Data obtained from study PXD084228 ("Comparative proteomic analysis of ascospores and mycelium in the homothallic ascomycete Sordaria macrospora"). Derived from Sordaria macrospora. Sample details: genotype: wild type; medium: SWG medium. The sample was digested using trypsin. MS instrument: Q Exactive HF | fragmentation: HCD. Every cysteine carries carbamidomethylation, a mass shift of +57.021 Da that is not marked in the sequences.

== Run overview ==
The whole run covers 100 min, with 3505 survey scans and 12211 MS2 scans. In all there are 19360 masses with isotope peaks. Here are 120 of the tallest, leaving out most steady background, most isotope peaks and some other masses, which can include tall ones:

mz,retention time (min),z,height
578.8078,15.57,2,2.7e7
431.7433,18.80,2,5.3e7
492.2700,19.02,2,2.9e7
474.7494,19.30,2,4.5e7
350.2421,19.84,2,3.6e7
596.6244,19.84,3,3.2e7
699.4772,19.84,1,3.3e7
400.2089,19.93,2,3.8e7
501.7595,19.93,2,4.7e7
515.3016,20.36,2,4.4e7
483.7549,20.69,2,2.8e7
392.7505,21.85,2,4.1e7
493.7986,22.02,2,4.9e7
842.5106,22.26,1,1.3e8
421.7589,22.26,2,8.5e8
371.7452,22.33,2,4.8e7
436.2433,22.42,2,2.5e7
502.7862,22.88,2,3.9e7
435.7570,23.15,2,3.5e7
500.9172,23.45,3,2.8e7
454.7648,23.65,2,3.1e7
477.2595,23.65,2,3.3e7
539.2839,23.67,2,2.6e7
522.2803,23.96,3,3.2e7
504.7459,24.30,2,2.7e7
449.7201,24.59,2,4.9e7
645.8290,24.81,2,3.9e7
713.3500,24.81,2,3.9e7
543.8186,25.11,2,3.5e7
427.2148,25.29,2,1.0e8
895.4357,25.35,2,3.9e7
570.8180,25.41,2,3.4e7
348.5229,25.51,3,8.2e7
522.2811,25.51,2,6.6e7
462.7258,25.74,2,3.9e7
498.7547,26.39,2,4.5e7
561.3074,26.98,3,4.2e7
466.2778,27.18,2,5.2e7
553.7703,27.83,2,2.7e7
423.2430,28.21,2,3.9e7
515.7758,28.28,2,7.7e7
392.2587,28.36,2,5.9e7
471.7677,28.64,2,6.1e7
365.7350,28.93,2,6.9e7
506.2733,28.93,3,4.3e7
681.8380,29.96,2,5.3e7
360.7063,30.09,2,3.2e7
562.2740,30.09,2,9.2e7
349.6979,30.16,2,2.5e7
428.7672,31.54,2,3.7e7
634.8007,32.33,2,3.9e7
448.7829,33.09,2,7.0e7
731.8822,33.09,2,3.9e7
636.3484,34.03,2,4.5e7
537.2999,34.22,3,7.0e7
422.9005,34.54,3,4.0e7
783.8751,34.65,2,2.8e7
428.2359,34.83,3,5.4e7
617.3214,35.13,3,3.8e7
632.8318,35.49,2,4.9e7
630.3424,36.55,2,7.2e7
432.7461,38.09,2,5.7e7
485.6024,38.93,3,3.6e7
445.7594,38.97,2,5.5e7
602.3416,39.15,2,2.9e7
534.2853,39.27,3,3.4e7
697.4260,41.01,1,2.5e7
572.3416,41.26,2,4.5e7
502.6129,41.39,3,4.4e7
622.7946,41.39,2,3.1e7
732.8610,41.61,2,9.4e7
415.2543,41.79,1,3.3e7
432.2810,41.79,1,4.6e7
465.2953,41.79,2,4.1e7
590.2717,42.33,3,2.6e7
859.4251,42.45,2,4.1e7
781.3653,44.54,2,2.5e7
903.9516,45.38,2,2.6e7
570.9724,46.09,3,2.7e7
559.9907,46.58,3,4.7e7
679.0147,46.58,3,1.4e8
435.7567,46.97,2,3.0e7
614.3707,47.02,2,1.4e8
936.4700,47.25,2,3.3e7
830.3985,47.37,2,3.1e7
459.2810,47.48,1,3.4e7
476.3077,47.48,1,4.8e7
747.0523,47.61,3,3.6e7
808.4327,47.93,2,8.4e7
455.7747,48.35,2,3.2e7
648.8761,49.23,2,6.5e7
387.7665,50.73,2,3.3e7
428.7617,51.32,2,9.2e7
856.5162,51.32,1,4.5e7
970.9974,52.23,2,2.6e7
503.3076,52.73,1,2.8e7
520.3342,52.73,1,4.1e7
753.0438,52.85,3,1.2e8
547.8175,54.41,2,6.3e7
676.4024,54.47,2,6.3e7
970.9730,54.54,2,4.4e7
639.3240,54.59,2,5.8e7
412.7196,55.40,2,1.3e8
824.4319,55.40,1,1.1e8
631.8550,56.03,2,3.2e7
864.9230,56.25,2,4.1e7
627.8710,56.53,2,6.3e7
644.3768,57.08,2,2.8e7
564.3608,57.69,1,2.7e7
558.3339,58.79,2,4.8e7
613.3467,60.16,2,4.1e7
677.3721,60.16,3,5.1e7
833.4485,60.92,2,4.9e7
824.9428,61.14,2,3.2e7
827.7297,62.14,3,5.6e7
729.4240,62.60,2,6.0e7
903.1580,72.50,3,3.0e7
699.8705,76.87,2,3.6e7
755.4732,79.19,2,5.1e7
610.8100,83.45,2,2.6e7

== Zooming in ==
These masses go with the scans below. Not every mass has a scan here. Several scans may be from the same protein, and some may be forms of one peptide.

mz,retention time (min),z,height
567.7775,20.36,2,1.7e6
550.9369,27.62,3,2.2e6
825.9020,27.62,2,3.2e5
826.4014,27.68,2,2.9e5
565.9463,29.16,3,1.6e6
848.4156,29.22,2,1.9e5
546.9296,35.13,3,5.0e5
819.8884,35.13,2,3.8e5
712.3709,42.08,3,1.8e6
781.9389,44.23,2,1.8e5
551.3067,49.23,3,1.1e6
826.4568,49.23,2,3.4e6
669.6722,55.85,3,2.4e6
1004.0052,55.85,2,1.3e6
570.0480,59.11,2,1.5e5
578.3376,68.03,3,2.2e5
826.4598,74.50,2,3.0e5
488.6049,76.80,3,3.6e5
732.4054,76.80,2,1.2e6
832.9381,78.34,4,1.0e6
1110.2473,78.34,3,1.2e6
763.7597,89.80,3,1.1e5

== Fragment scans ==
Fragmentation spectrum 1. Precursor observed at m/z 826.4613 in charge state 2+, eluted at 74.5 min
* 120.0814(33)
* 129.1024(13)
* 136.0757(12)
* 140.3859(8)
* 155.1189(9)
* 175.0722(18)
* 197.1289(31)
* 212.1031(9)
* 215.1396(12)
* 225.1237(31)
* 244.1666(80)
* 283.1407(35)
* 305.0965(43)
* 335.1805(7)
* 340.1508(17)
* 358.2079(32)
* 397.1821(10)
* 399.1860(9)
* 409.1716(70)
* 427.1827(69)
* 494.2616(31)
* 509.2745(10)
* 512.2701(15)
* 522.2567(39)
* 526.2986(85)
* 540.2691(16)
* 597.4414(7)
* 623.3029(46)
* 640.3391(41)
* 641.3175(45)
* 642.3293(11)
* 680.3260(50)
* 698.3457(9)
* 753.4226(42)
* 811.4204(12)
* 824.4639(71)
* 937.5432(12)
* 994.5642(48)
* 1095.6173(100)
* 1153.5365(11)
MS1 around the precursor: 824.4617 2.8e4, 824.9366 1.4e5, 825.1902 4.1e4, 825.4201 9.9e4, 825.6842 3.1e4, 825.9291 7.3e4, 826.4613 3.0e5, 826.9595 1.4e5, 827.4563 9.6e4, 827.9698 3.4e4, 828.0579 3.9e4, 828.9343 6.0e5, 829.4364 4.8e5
Putative peptide: QIDSITGLALNPANPK
Match probability: 0.90
Not ruled out: nothing close
From: NmrA-like domain-containing protein (SMACR_07352, A0A8S8ZP32)
Annotated peaks: {"y1-H2O": 129.1024, "int(IT-H2O)": 197.1289, "int(NP)": 212.1031, "int(IT)": 215.1396, "b2-NH3": 225.1237, "y2": 244.1666, "int(NPA)": 283.1407, "b3-NH3": 340.1508, "y3": 358.2079, "int(NPAN)": 397.1821, "b4-NH3": 427.1827, "y5-NH3": 509.2745, "y5": 526.2986, "b5-NH3": 540.2691, "y6": 640.3391, "b6-NH3": 641.3175, "y7": 753.4226, "b8-NH3": 811.4204, "y8": 824.4639, "y9": 937.5432, "y10": 994.5642, "y11": 1095.6173}

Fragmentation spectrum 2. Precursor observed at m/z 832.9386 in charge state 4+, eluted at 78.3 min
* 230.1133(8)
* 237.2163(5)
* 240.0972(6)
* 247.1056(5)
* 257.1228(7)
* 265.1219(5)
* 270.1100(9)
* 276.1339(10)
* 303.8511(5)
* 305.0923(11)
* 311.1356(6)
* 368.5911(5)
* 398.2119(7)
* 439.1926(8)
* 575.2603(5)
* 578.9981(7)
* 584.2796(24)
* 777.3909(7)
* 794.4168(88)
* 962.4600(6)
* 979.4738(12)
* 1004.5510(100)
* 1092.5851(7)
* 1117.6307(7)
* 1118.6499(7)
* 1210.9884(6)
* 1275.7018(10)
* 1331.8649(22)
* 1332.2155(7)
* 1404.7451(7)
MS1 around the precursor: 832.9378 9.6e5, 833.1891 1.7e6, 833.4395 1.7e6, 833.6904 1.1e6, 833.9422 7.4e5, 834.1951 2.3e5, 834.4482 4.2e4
Putative peptide: AGFYAENLLLYTQQAQLEGTLPLPIGENHK
Match probability: 0.90
Not ruled out: nothing close
From: NmrA-like domain-containing protein (SMACR_07352, A0A8S8ZP32)
Annotated peaks: {"int(TQ)": 230.1133, "int(QQ)": 257.1228, "b3": 276.1339, "int(FY)": 311.1356, "y3": 398.2119, "b4": 439.1926, "y5": 584.2796, "y7-NH3": 777.3909, "y7": 794.4168, "b9-NH3": 962.4600, "b9": 979.4738, "y9": 1004.5510, "b10": 1092.5851, "y10": 1117.6307, "y12": 1275.7018, "y13": 1404.7451}

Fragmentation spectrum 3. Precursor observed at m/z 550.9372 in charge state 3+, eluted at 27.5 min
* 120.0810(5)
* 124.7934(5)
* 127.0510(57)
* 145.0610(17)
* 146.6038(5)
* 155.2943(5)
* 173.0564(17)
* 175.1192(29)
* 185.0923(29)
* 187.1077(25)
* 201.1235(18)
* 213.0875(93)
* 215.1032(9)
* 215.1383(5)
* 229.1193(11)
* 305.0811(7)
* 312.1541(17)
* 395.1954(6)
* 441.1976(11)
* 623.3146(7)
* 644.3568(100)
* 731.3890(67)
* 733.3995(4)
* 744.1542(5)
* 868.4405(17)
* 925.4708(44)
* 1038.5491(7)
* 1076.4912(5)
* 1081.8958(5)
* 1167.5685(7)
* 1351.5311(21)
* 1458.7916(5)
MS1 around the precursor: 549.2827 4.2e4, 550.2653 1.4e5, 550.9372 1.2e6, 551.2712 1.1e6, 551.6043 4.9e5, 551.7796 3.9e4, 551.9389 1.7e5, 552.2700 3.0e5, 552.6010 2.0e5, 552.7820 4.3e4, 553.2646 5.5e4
Putative peptide: GDPDVELGHSPCVIR
Match probability: 0.99
Not ruled out: nothing close
From: NmrA-like domain-containing protein (SMACR_07352, A0A8S8ZP32)
Annotated peaks: {"a2": 145.0610, "b2": 173.0564, "y1": 175.1192, "int(SP)": 185.0923, "int(DV-CO)": 187.1077, "int(VE-CO)": 201.1235, "int(DP)": 213.0875, "int(DV)": 215.1032, "int(VE)": 229.1193, "int(PDV)": 312.1541, "int(PDVE)": 441.1976, "y5": 644.3568, "y6": 731.3890, "y7": 868.4405, "y8": 925.4708, "y9": 1038.5491}

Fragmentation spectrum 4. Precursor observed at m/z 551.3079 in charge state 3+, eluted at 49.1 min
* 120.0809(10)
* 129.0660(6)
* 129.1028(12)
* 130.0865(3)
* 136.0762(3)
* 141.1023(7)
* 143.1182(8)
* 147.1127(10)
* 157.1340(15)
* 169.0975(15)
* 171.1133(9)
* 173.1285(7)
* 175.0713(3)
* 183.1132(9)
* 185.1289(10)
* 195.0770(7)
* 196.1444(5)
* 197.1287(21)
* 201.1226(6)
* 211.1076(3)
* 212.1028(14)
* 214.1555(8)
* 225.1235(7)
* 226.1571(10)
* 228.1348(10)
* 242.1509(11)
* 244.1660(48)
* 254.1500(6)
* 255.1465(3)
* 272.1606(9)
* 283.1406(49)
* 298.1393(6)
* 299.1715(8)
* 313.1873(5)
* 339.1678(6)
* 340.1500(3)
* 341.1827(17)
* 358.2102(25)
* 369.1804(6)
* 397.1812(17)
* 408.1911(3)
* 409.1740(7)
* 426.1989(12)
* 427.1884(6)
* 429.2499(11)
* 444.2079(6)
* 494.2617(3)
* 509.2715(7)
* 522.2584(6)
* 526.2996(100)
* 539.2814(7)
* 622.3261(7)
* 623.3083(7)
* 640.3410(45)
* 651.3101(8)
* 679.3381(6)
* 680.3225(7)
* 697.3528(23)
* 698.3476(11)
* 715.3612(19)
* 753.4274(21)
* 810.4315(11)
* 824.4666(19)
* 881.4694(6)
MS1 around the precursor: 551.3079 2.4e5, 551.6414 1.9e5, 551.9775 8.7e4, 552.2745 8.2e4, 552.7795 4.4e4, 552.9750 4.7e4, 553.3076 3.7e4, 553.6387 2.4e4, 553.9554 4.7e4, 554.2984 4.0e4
The same neutral mass as scan 1, in a different charge state, but 25 min earlier. Recurring here: that scan's y2, y3, y5, y6, y7 and y8.
Putative peptide: QIDSITGLALNPANPK
Match probability: 0.99
Not ruled out: nothing close
From: NmrA-like domain-containing protein (SMACR_07352, A0A8S8ZP32)
Annotated peaks: {"y1-H2O": 129.1028, "y1-NH3": 130.0865, "int(PA-CO)": 141.1023, "int(GL-CO)": 143.1182, "y1": 147.1127, "int(LA-CO)": 157.1340, "int(PA)": 169.0975, "int(GL)": 171.1133, "int(SI-CO)": 173.1285, "int(SI-H2O)": 183.1132, "int(LA)": 185.1289, "int(SI)": 201.1226, "int(NP)": 212.1028, "a2": 214.1555, "b2-NH3": 225.1235, "y2-H2O": 226.1571, "int(LN)": 228.1348, "b2": 242.1509, "y2": 244.1660, "int(ITG-H2O)": 254.1500, "int(ITG)": 272.1606, "int(NPA)": 283.1406, "int(ALN)": 299.1715, "b3-H2O": 339.1678, "b3-NH3": 340.1500, "y3-NH3": 341.1827, "y3": 358.2102, "int(NPAN)": 397.1812, "b4-H2O": 426.1989, "b4-NH3": 427.1884, "y4": 429.2499, "b4": 444.2079, "y5-NH3": 509.2715, "y5": 526.2996, "b5-H2O": 539.2814, "y6-NH3": 623.3083, "y6": 640.3410, "b7-H2O": 697.3528, "b7-NH3": 698.3476, "b7": 715.3612, "y7": 753.4274, "b8-H2O": 810.4315, "y8": 824.4666, "b9-H2O": 881.4694}

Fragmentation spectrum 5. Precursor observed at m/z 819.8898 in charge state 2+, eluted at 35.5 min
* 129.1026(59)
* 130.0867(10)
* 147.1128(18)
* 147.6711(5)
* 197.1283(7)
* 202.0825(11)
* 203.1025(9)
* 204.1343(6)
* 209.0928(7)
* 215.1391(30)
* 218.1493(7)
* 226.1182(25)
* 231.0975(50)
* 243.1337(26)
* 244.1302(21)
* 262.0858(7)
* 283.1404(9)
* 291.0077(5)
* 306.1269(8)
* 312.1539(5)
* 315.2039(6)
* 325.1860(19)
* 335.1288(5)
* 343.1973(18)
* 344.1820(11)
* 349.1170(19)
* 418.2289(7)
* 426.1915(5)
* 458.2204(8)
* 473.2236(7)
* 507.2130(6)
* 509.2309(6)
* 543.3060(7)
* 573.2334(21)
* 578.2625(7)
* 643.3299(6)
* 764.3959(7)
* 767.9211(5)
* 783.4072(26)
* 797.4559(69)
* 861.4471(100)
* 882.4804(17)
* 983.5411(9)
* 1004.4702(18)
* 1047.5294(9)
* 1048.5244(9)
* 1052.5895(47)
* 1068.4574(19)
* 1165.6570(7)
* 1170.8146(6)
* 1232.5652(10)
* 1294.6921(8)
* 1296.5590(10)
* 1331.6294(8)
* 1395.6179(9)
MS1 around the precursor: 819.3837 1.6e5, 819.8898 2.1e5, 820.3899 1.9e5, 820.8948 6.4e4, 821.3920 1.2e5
Putative peptide: DKVDITM(+15.99)ELCEAAK
Match probability: 0.99
Not ruled out: nothing close
From: NmrA-like domain-containing protein (SMACR_07352, A0A8S8ZP32)
Annotated peaks: {"y1-H2O": 129.1026, "y1-NH3": 130.0867, "y1": 147.1128, "y2": 218.1493, "b2-H2O": 226.1182, "b2": 244.1302, "a3": 315.2039, "b3-H2O": 325.1860, "b3": 343.1973, "y4": 418.2289, "b4": 458.2204, "y5": 578.2625, "y9-CH4SO": 1004.4702, "y9": 1068.4574, "y11": 1296.5590}

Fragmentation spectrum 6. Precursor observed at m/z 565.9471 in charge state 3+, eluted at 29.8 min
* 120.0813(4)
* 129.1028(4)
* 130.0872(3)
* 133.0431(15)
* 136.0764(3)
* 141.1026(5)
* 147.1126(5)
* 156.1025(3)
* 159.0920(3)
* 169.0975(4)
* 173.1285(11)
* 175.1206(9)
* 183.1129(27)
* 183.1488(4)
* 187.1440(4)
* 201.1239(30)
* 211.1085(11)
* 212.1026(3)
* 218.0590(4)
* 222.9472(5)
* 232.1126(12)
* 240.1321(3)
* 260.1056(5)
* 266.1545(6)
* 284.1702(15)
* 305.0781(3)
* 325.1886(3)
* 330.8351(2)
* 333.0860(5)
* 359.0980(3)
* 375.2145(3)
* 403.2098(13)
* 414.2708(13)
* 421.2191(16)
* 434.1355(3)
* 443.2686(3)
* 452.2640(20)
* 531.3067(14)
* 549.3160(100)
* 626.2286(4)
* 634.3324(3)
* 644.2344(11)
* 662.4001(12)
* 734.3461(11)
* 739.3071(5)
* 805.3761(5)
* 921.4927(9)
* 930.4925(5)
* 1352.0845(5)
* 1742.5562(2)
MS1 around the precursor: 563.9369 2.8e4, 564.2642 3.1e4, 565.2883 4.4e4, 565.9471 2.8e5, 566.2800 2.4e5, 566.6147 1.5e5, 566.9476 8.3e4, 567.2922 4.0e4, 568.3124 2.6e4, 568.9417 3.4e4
Putative peptide: EVGCDTICVIPPAHK
Match probability: 0.99
Not ruled out: nothing close
From: NmrA-like domain-containing protein (SMACR_07352, A0A8S8ZP32)
Annotated peaks: {"y1-H2O": 129.1028, "y1-NH3": 130.0872, "imm C(cam)": 133.0431, "int(PA-CO)": 141.1026, "y1": 147.1126, "int(PA)": 169.0975, "a2": 201.1239, "b2-H2O": 211.1085, "int(GC)": 218.0590, "int(CV-CO)": 232.1126, "int(CV)": 260.1056, "y2": 284.1702, "int(GCD)": 333.0860, "int(PPAH)": 403.2098, "int(GCDT)": 434.1355, "y4": 452.2640, "y5": 549.3160, "b6-H2O": 644.2344, "y6": 662.4001, "y13^2+": 734.3461, "y8": 921.4927}

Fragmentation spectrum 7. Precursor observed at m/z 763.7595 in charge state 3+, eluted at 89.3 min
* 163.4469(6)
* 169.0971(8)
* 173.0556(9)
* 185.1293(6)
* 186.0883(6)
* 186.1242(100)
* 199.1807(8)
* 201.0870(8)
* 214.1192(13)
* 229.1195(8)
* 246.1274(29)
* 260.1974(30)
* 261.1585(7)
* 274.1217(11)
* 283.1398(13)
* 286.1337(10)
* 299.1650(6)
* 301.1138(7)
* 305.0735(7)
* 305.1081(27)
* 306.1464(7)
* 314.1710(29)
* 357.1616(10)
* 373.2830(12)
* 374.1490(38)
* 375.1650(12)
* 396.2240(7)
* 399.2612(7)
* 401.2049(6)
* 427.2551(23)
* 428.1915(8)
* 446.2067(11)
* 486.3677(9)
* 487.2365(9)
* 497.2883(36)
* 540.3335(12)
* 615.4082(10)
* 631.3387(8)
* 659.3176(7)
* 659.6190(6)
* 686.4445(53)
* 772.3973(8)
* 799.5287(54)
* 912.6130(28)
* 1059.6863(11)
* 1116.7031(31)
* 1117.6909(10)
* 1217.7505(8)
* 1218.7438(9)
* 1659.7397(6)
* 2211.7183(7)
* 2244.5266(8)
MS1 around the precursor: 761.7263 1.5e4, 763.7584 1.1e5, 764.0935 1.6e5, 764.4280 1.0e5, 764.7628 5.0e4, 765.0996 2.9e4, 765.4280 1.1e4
Putative peptide: NVCITAIDGQTGFLIAELLLK
Match probability: 0.99
Not ruled out: nothing close
From: NmrA-like domain-containing protein (SMACR_07352, A0A8S8ZP32)
Annotated peaks: {"int(DG)": 173.0556, "int(AI)": 185.1293, "int(GQ)": 186.0883, "a2": 186.1242, "int(AE)": 201.0870, "b2": 214.1192, "int(ID)": 229.1195, "int(CI-CO)": 246.1274, "y2": 260.1974, "int(FL)": 261.1585, "int(CI)": 274.1217, "int(DGQ)": 301.1138, "int(TGF)": 306.1464, "int(IAE)": 314.1710, "y3": 373.2830, "b3": 374.1490, "int(ITAI)": 399.2612, "int(TAID)": 401.2049, "int(LIAE)": 427.2551, "int(CITA)": 446.2067, "y4": 486.3677, "b4": 487.2365, "y5": 615.4082, "b6": 659.3176, "y6": 686.4445, "b7": 772.3973, "y7": 799.5287, "y8": 912.6130, "y9": 1059.6863, "y10": 1116.7031, "y11": 1217.7505, "y11 13C": 1218.7438}

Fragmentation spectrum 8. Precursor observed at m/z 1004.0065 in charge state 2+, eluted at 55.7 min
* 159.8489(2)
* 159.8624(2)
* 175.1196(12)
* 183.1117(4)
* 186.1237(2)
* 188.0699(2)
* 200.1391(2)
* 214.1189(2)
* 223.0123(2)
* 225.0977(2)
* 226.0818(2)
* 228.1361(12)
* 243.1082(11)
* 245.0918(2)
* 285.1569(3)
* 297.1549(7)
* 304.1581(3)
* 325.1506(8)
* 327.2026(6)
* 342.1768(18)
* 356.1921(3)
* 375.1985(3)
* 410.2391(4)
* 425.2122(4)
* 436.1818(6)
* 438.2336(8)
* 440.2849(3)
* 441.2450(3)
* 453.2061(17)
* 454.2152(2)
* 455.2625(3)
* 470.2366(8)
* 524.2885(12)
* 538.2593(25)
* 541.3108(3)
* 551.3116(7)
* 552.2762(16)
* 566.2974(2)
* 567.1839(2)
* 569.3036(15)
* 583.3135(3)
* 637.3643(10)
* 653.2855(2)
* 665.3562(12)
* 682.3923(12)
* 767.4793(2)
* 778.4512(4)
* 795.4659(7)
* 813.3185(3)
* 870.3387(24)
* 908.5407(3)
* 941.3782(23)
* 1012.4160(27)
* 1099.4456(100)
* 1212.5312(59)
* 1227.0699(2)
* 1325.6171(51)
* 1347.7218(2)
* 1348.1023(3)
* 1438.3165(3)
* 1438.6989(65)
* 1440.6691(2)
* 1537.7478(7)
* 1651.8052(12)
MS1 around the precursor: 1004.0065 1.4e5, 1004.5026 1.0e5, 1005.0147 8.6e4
Putative peptide: AGVQNVLLISAAGCDYAER
Match probability: 0.99
Not ruled out: nothing close
From: NmrA-like domain-containing protein (SMACR_07352, A0A8S8ZP32)
Annotated peaks: {"y1": 175.1196, "int(NV-CO)": 186.1237, "a3": 200.1391, "int(NV)": 214.1189, "b3": 228.1361, "int(QN)": 243.1082, "int(GVQ)": 285.1569, "y2": 304.1581, "int(NVL)": 327.2026, "int(VQN)": 342.1768, "b4": 356.1921, "y3": 375.1985, "int(NVLL)": 440.2849, "int(VQNV)": 441.2450, "b5-NH3": 453.2061, "int(QNVL)": 455.2625, "b5": 470.2366, "y4": 538.2593, "a6": 541.3108, "b6-NH3": 552.2762, "b6": 569.3036, "y5": 653.2855, "b7-NH3": 665.3562, "b7": 682.3923, "a8": 767.4793, "b8-NH3": 778.4512, "b8": 795.4659, "y6": 813.3185, "y7": 870.3387, "y8": 941.3782, "y9": 1012.4160, "y10": 1099.4456, "y11": 1212.5312, "y12": 1325.6171, "y13": 1438.6989, "y14": 1537.7478, "y15": 1651.8052}

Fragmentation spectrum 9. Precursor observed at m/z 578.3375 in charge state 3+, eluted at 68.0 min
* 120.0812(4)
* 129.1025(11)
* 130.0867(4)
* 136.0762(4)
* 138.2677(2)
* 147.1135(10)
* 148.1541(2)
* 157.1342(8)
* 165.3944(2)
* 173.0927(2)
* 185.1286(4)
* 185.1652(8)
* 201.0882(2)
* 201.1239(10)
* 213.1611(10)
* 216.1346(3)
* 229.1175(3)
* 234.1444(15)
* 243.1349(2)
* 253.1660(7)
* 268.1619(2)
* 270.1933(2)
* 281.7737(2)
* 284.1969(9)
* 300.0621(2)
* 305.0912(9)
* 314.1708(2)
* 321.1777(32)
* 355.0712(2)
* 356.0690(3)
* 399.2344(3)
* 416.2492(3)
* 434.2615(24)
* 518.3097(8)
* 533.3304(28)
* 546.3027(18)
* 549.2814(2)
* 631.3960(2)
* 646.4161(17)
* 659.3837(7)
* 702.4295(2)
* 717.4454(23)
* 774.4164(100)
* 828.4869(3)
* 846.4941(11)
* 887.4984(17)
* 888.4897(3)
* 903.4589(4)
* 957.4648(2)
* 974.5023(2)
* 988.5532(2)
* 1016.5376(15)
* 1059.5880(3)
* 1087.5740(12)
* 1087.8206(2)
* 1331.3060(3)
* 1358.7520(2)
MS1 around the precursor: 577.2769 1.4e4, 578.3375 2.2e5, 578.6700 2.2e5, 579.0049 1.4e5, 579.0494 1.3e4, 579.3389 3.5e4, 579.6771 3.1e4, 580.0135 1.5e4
Putative peptide: LREFIDIEAIVLSSK
Match probability: 0.99
Not ruled out: nothing close
From: NmrA-like domain-containing protein (SMACR_07352, A0A8S8ZP32)
Annotated peaks: {"imm F": 120.0812, "y1-H2O": 129.1025, "y1-NH3": 130.0867, "y1": 147.1135, "int(AI-CO)": 157.1342, "int(EA-CO)": 173.0927, "int(AI)": 185.1286, "int(IV-CO)": 185.1652, "int(EA)": 201.0882, "int(LS)": 201.1239, "int(IV)": 213.1611, "y2-H2O": 216.1346, "int(ID)": 229.1175, "y2": 234.1444, "int(IE)": 243.1349, "b2-NH3": 253.1660, "b2": 270.1933, "int(AIV)": 284.1969, "int(IEA)": 314.1708, "y3": 321.1777, "b3": 399.2344, "y4-H2O": 416.2492, "y4": 434.2615, "a4": 518.3097, "y5": 533.3304, "b4": 546.3027, "a5": 631.3960, "y6": 646.4161, "b5": 659.3837, "y7": 717.4454, "b6": 774.4164, "y8-H2O": 828.4869, "y8": 846.4941, "b7": 887.4984, "a8": 988.5532, "b8": 1016.5376, "a9": 1059.5880, "b9": 1087.5740}

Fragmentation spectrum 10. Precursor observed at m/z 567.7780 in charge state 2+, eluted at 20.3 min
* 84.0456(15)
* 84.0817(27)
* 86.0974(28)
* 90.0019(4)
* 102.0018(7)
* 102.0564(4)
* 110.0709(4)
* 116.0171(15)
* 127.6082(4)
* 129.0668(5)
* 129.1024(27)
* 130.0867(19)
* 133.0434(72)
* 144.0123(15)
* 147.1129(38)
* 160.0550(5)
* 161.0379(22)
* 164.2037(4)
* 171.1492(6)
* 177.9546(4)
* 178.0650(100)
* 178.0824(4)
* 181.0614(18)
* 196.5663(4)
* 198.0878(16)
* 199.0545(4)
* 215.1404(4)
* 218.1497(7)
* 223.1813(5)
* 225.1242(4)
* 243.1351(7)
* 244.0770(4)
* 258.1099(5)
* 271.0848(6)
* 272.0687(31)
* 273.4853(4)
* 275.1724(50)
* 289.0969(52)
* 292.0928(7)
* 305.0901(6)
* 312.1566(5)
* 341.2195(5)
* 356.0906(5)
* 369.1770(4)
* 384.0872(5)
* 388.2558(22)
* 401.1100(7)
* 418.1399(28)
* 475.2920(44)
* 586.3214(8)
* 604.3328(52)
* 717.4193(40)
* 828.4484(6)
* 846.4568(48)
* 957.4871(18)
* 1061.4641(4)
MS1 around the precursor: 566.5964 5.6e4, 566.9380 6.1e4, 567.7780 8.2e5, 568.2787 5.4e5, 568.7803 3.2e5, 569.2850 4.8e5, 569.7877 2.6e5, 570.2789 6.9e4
Putative peptide: CQELESLGAK
Match probability: 0.99
Not ruled out: nothing close
From: NmrA-like domain-containing protein (SMACR_07352, A0A8S8ZP32)
Annotated peaks: {"imm E-H2O": 84.0456, "imm K-NH3": 84.0817, "imm L/I": 86.0974, "imm E": 102.0564, "int(GA)": 129.0668, "y1-H2O": 129.1024, "y1-NH3": 130.0867, "a1": 133.0434, "y1": 147.1129, "int(EL-CO)": 215.1404, "y2": 218.1497, "int(EL-H2O)": 225.1242, "int(EL)": 243.1351, "int(QE)": 258.1099, "b2-H2O": 271.0848, "b2-NH3": 272.0687, "y3": 275.1724, "b2": 289.0969, "y4": 388.2558, "b3-NH3": 401.1100, "b3": 418.1399, "y5": 475.2920, "y6-H2O": 586.3214, "y6": 604.3328, "y7": 717.4193, "y8-H2O": 828.4484, "y8": 846.4568, "y9-NH3": 957.4871}

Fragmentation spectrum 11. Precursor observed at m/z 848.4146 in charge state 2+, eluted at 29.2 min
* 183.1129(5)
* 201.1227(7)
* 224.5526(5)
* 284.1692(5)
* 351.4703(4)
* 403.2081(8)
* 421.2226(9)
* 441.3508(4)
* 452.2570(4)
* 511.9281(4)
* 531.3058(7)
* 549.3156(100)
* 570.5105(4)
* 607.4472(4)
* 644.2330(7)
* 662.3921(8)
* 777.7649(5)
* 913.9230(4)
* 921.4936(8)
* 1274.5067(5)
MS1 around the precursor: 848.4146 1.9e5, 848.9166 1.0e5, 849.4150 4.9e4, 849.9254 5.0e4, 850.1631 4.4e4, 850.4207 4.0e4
The same neutral mass as scan 6, at another charge. Recurring here: that scan's y2, y4, y6 and y8.
Putative peptide: EVGCDTICVIPPAHK
Match probability: 0.90
Not ruled out: nothing close
From: NmrA-like domain-containing protein (SMACR_07352, A0A8S8ZP32)
Annotated peaks: {"a2": 201.1227, "y2": 284.1692, "int(PPAH)": 403.2081, "y4": 452.2570, "b6-H2O": 644.2330, "y6": 662.3921, "y8": 921.4936}

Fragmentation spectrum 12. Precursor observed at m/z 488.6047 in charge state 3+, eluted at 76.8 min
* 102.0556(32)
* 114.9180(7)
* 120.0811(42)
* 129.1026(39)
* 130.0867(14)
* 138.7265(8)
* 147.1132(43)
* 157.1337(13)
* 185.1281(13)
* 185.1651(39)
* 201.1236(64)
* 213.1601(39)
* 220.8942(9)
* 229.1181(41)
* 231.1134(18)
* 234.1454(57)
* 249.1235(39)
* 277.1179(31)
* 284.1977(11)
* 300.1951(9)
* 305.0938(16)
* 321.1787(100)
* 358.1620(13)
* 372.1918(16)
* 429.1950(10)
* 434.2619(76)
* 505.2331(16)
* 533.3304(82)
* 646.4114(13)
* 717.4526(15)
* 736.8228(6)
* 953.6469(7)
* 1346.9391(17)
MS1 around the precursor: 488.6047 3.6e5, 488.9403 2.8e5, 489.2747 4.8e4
Against scan 9, this peptide measures about 269.20 Da lighter. Recurring here: scan 9's y1, y2, y3, y4, y5, y6 and y7.
Putative peptide: EFIDIEAIVLSSK
Match probability: 0.99
Not ruled out: nothing close
From: NmrA-like domain-containing protein (SMACR_07352, A0A8S8ZP32)
Annotated peaks: {"a1": 102.0556, "imm F": 120.0811, "y1-H2O": 129.1026, "y1-NH3": 130.0867, "y1": 147.1132, "int(AI-CO)": 157.1337, "int(AI)": 185.1281, "int(IV-CO)": 185.1651, "int(LS)": 201.1236, "int(IV)": 213.1601, "int(ID)": 229.1181, "y2": 234.1454, "a2": 249.1235, "b2": 277.1179, "int(AIV)": 284.1977, "int(VLS)": 300.1951, "y3": 321.1787, "int(DIE)": 358.1620, "b3-H2O": 372.1918, "y4": 434.2619, "b4": 505.2331, "y5": 533.3304, "y6": 646.4114, "y7": 717.4526}

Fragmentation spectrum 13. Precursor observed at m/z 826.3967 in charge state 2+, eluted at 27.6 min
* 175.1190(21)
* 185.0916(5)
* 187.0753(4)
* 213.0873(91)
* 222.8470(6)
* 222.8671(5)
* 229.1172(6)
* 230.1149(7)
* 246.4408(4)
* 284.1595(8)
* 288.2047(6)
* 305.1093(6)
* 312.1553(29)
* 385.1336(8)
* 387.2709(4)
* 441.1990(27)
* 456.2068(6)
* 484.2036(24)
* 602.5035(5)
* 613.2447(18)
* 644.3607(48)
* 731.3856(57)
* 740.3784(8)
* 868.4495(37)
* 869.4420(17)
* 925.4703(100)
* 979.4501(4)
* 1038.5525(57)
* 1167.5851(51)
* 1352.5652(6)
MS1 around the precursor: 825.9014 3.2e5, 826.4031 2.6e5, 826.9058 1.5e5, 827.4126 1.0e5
Putative peptide: GDPDVELGHSPCVIR selected as M+1
Match probability: 0.99
Not ruled out: nothing close
From: NmrA-like domain-containing protein (SMACR_07352, A0A8S8ZP32)
Annotated peaks: {"y1": 175.1190, "int(SP)": 185.0916, "int(DP)": 213.0873, "int(VE)": 229.1172, "y2": 288.2047, "int(PDV)": 312.1553, "b4": 385.1336, "y3": 387.2709, "int(PDVE)": 441.1990, "a5": 456.2068, "b5": 484.2036, "b6": 613.2447, "y5": 644.3607, "y6": 731.3856, "y7": 868.4495, "y8": 925.4703, "y9": 1038.5525, "y10": 1167.5851}

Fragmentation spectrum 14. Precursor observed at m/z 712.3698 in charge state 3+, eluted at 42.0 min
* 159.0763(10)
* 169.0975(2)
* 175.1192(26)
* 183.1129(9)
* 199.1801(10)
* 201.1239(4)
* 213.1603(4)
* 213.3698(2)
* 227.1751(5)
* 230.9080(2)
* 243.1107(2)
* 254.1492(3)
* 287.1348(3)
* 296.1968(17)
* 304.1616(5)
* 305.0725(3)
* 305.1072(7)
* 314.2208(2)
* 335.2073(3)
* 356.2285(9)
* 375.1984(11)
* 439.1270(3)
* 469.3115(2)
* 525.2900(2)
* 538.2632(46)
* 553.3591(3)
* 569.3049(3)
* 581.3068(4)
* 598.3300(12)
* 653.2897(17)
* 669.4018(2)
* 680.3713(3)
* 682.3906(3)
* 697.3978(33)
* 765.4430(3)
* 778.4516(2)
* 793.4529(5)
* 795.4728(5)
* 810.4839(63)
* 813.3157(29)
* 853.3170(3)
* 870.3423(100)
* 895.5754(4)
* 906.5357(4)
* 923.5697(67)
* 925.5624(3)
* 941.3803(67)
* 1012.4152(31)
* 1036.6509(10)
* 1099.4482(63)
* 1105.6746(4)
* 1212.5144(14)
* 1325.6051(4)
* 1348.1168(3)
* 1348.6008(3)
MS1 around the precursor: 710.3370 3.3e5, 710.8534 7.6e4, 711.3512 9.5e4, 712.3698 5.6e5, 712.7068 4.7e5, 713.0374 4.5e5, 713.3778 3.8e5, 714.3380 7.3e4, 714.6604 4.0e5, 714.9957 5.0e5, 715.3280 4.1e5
Compared with scan 8, this peptide measures about 128.09 Da heavier. Shared peaks include scan 8's y4, y5, y6, y7, y8, y9, y10 and y12. Moved by the same mass: scan 8's b3 to 356.2285 (b4 here), b5 to 598.3300 (b6 here), b6 to 697.3978 (b7 here), b7 to 810.4839 (b8 here), b8 to 923.5697 (b9 here).
Putative peptide: KAGVQNVLLISAAGCDYAER
Match probability: 0.99
Not ruled out: nothing close
From: NmrA-like domain-containing protein (SMACR_07352, A0A8S8ZP32)
Annotated peaks: {"int(SA)": 159.0763, "y1": 175.1192, "b2-NH3": 183.1129, "int(LL-CO)": 199.1801, "int(IS)": 201.1239, "int(VL)": 213.1603, "int(LL)": 227.1751, "int(QN)": 243.1107, "y2-NH3": 287.1348, "y2": 304.1616, "b4": 356.2285, "y3": 375.1984, "int(CDY)": 439.1270, "y4": 538.2632, "b6-NH3": 581.3068, "b6": 598.3300, "y5": 653.2897, "a7": 669.4018, "b7-NH3": 680.3713, "b7": 697.3978, "b8-NH3": 793.4529, "b8": 810.4839, "y6": 813.3157, "y7-NH3": 853.3170, "y7": 870.3423, "a9": 895.5754, "b9-NH3": 906.5357, "b9": 923.5697, "y8": 941.3803, "y9": 1012.4152, "b10": 1036.6509, "y10": 1099.4482, "b11-H2O": 1105.6746, "y12": 1325.6051}

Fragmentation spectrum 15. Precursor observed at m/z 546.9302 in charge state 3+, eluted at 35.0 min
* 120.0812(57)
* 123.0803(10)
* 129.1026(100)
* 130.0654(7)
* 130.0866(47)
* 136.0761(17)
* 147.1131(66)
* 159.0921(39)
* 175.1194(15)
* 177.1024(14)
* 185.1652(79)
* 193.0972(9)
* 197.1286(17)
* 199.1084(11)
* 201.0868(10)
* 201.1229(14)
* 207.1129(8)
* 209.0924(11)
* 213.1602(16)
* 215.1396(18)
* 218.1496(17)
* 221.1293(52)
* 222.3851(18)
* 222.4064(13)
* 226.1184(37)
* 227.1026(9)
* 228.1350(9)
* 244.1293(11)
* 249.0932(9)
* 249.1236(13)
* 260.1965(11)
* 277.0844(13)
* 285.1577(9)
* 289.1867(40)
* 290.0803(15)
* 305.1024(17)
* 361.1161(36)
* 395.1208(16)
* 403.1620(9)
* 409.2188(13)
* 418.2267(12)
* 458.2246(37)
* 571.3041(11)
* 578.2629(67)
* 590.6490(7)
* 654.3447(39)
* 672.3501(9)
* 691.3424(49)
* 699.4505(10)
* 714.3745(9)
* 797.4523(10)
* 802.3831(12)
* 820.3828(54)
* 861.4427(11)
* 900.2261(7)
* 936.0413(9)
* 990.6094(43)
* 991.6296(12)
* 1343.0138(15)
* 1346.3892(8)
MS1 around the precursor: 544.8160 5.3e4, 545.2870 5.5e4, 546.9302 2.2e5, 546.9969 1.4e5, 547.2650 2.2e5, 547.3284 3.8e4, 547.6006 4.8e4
Same neutral mass as scan 5, at another charge and at about the same time. Shared peaks include scan 5's b2, b4, y1, y2, y4 and y5.
Putative peptide: DKVDITM(+15.99)ELCEAAK
Match probability: 0.99
Not ruled out: nothing close
From: NmrA-like domain-containing protein (SMACR_07352, A0A8S8ZP32)
Annotated peaks: {"y1-H2O": 129.1026, "y1-NH3": 130.0866, "y1": 147.1131, "y2-NH3": 201.1229, "y2": 218.1496, "b2-H2O": 226.1184, "b2-NH3": 227.1026, "b2": 244.1293, "y3": 289.1867, "int(CEA)": 361.1161, "int(ELC)": 403.1620, "y4": 418.2267, "b4": 458.2246, "b5": 571.3041, "y5": 578.2629, "b6-H2O": 654.3447, "b6": 672.3501, "y6": 691.3424, "y7-H2O": 802.3831, "y7": 820.3828}

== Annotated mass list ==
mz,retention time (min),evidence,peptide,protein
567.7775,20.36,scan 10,CQELESLGAK,NmrA-like domain-containing protein (A0A8S8ZP32)
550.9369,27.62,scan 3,GDPDVELGHSPCVIR,NmrA-like domain-containing protein (A0A8S8ZP32)
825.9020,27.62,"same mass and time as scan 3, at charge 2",GDPDVELGHSPCVIR,NmrA-like domain-containing protein (A0A8S8ZP32)
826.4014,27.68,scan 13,GDPDVELGHSPCVIR selected as M+1,NmrA-like domain-containing protein (A0A8S8ZP32)
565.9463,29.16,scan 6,EVGCDTICVIPPAHK,NmrA-like domain-containing protein (A0A8S8ZP32)
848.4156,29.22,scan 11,EVGCDTICVIPPAHK,NmrA-like domain-containing protein (A0A8S8ZP32)
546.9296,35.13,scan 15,DKVDITM(+15.99)ELCEAAK,NmrA-like domain-containing protein (A0A8S8ZP32)
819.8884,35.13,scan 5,DKVDITM(+15.99)ELCEAAK,NmrA-like domain-containing protein (A0A8S8ZP32)
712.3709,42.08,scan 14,KAGVQNVLLISAAGCDYAER,NmrA-like domain-containing protein (A0A8S8ZP32)
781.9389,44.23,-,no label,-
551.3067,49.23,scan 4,QIDSITGLALNPANPK,NmrA-like domain-containing protein (A0A8S8ZP32)
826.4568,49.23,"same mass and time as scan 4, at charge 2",QIDSITGLALNPANPK,NmrA-like domain-containing protein (A0A8S8ZP32)
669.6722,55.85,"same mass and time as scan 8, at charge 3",AGVQNVLLISAAGCDYAER,NmrA-like domain-containing protein (A0A8S8ZP32)
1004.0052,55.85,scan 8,AGVQNVLLISAAGCDYAER,NmrA-like domain-containing protein (A0A8S8ZP32)
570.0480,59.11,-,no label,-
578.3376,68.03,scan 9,LREFIDIEAIVLSSK,NmrA-like domain-containing protein (A0A8S8ZP32)
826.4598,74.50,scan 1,QIDSITGLALNPANPK,NmrA-like domain-containing protein (A0A8S8ZP32)
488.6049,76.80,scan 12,EFIDIEAIVLSSK,NmrA-like domain-containing protein (A0A8S8ZP32)
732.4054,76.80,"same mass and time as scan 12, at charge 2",EFIDIEAIVLSSK,NmrA-like domain-containing protein (A0A8S8ZP32)
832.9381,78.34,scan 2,AGFYAENLLLYTQQAQLEGTLPLPIGENHK,NmrA-like domain-containing protein (A0A8S8ZP32)
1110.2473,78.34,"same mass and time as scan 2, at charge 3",AGFYAENLLLYTQQAQLEGTLPLPIGENHK,NmrA-like domain-containing protein (A0A8S8ZP32)
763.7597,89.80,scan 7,NVCITAIDGQTGFLIAELLLK,NmrA-like domain-containing protein (A0A8S8ZP32)

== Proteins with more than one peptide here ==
- Scans 1, 2, 3, 4, 5, 6, 7, 8, 9, 10, 11, 12, 13, 14 and 15: 11 peptides of NmrA-like domain-containing protein (SMACR_07352, A0A8S8ZP32). These scans cover residues 4-24, 31-56, 74-122 and 128-187 of its 326 residues.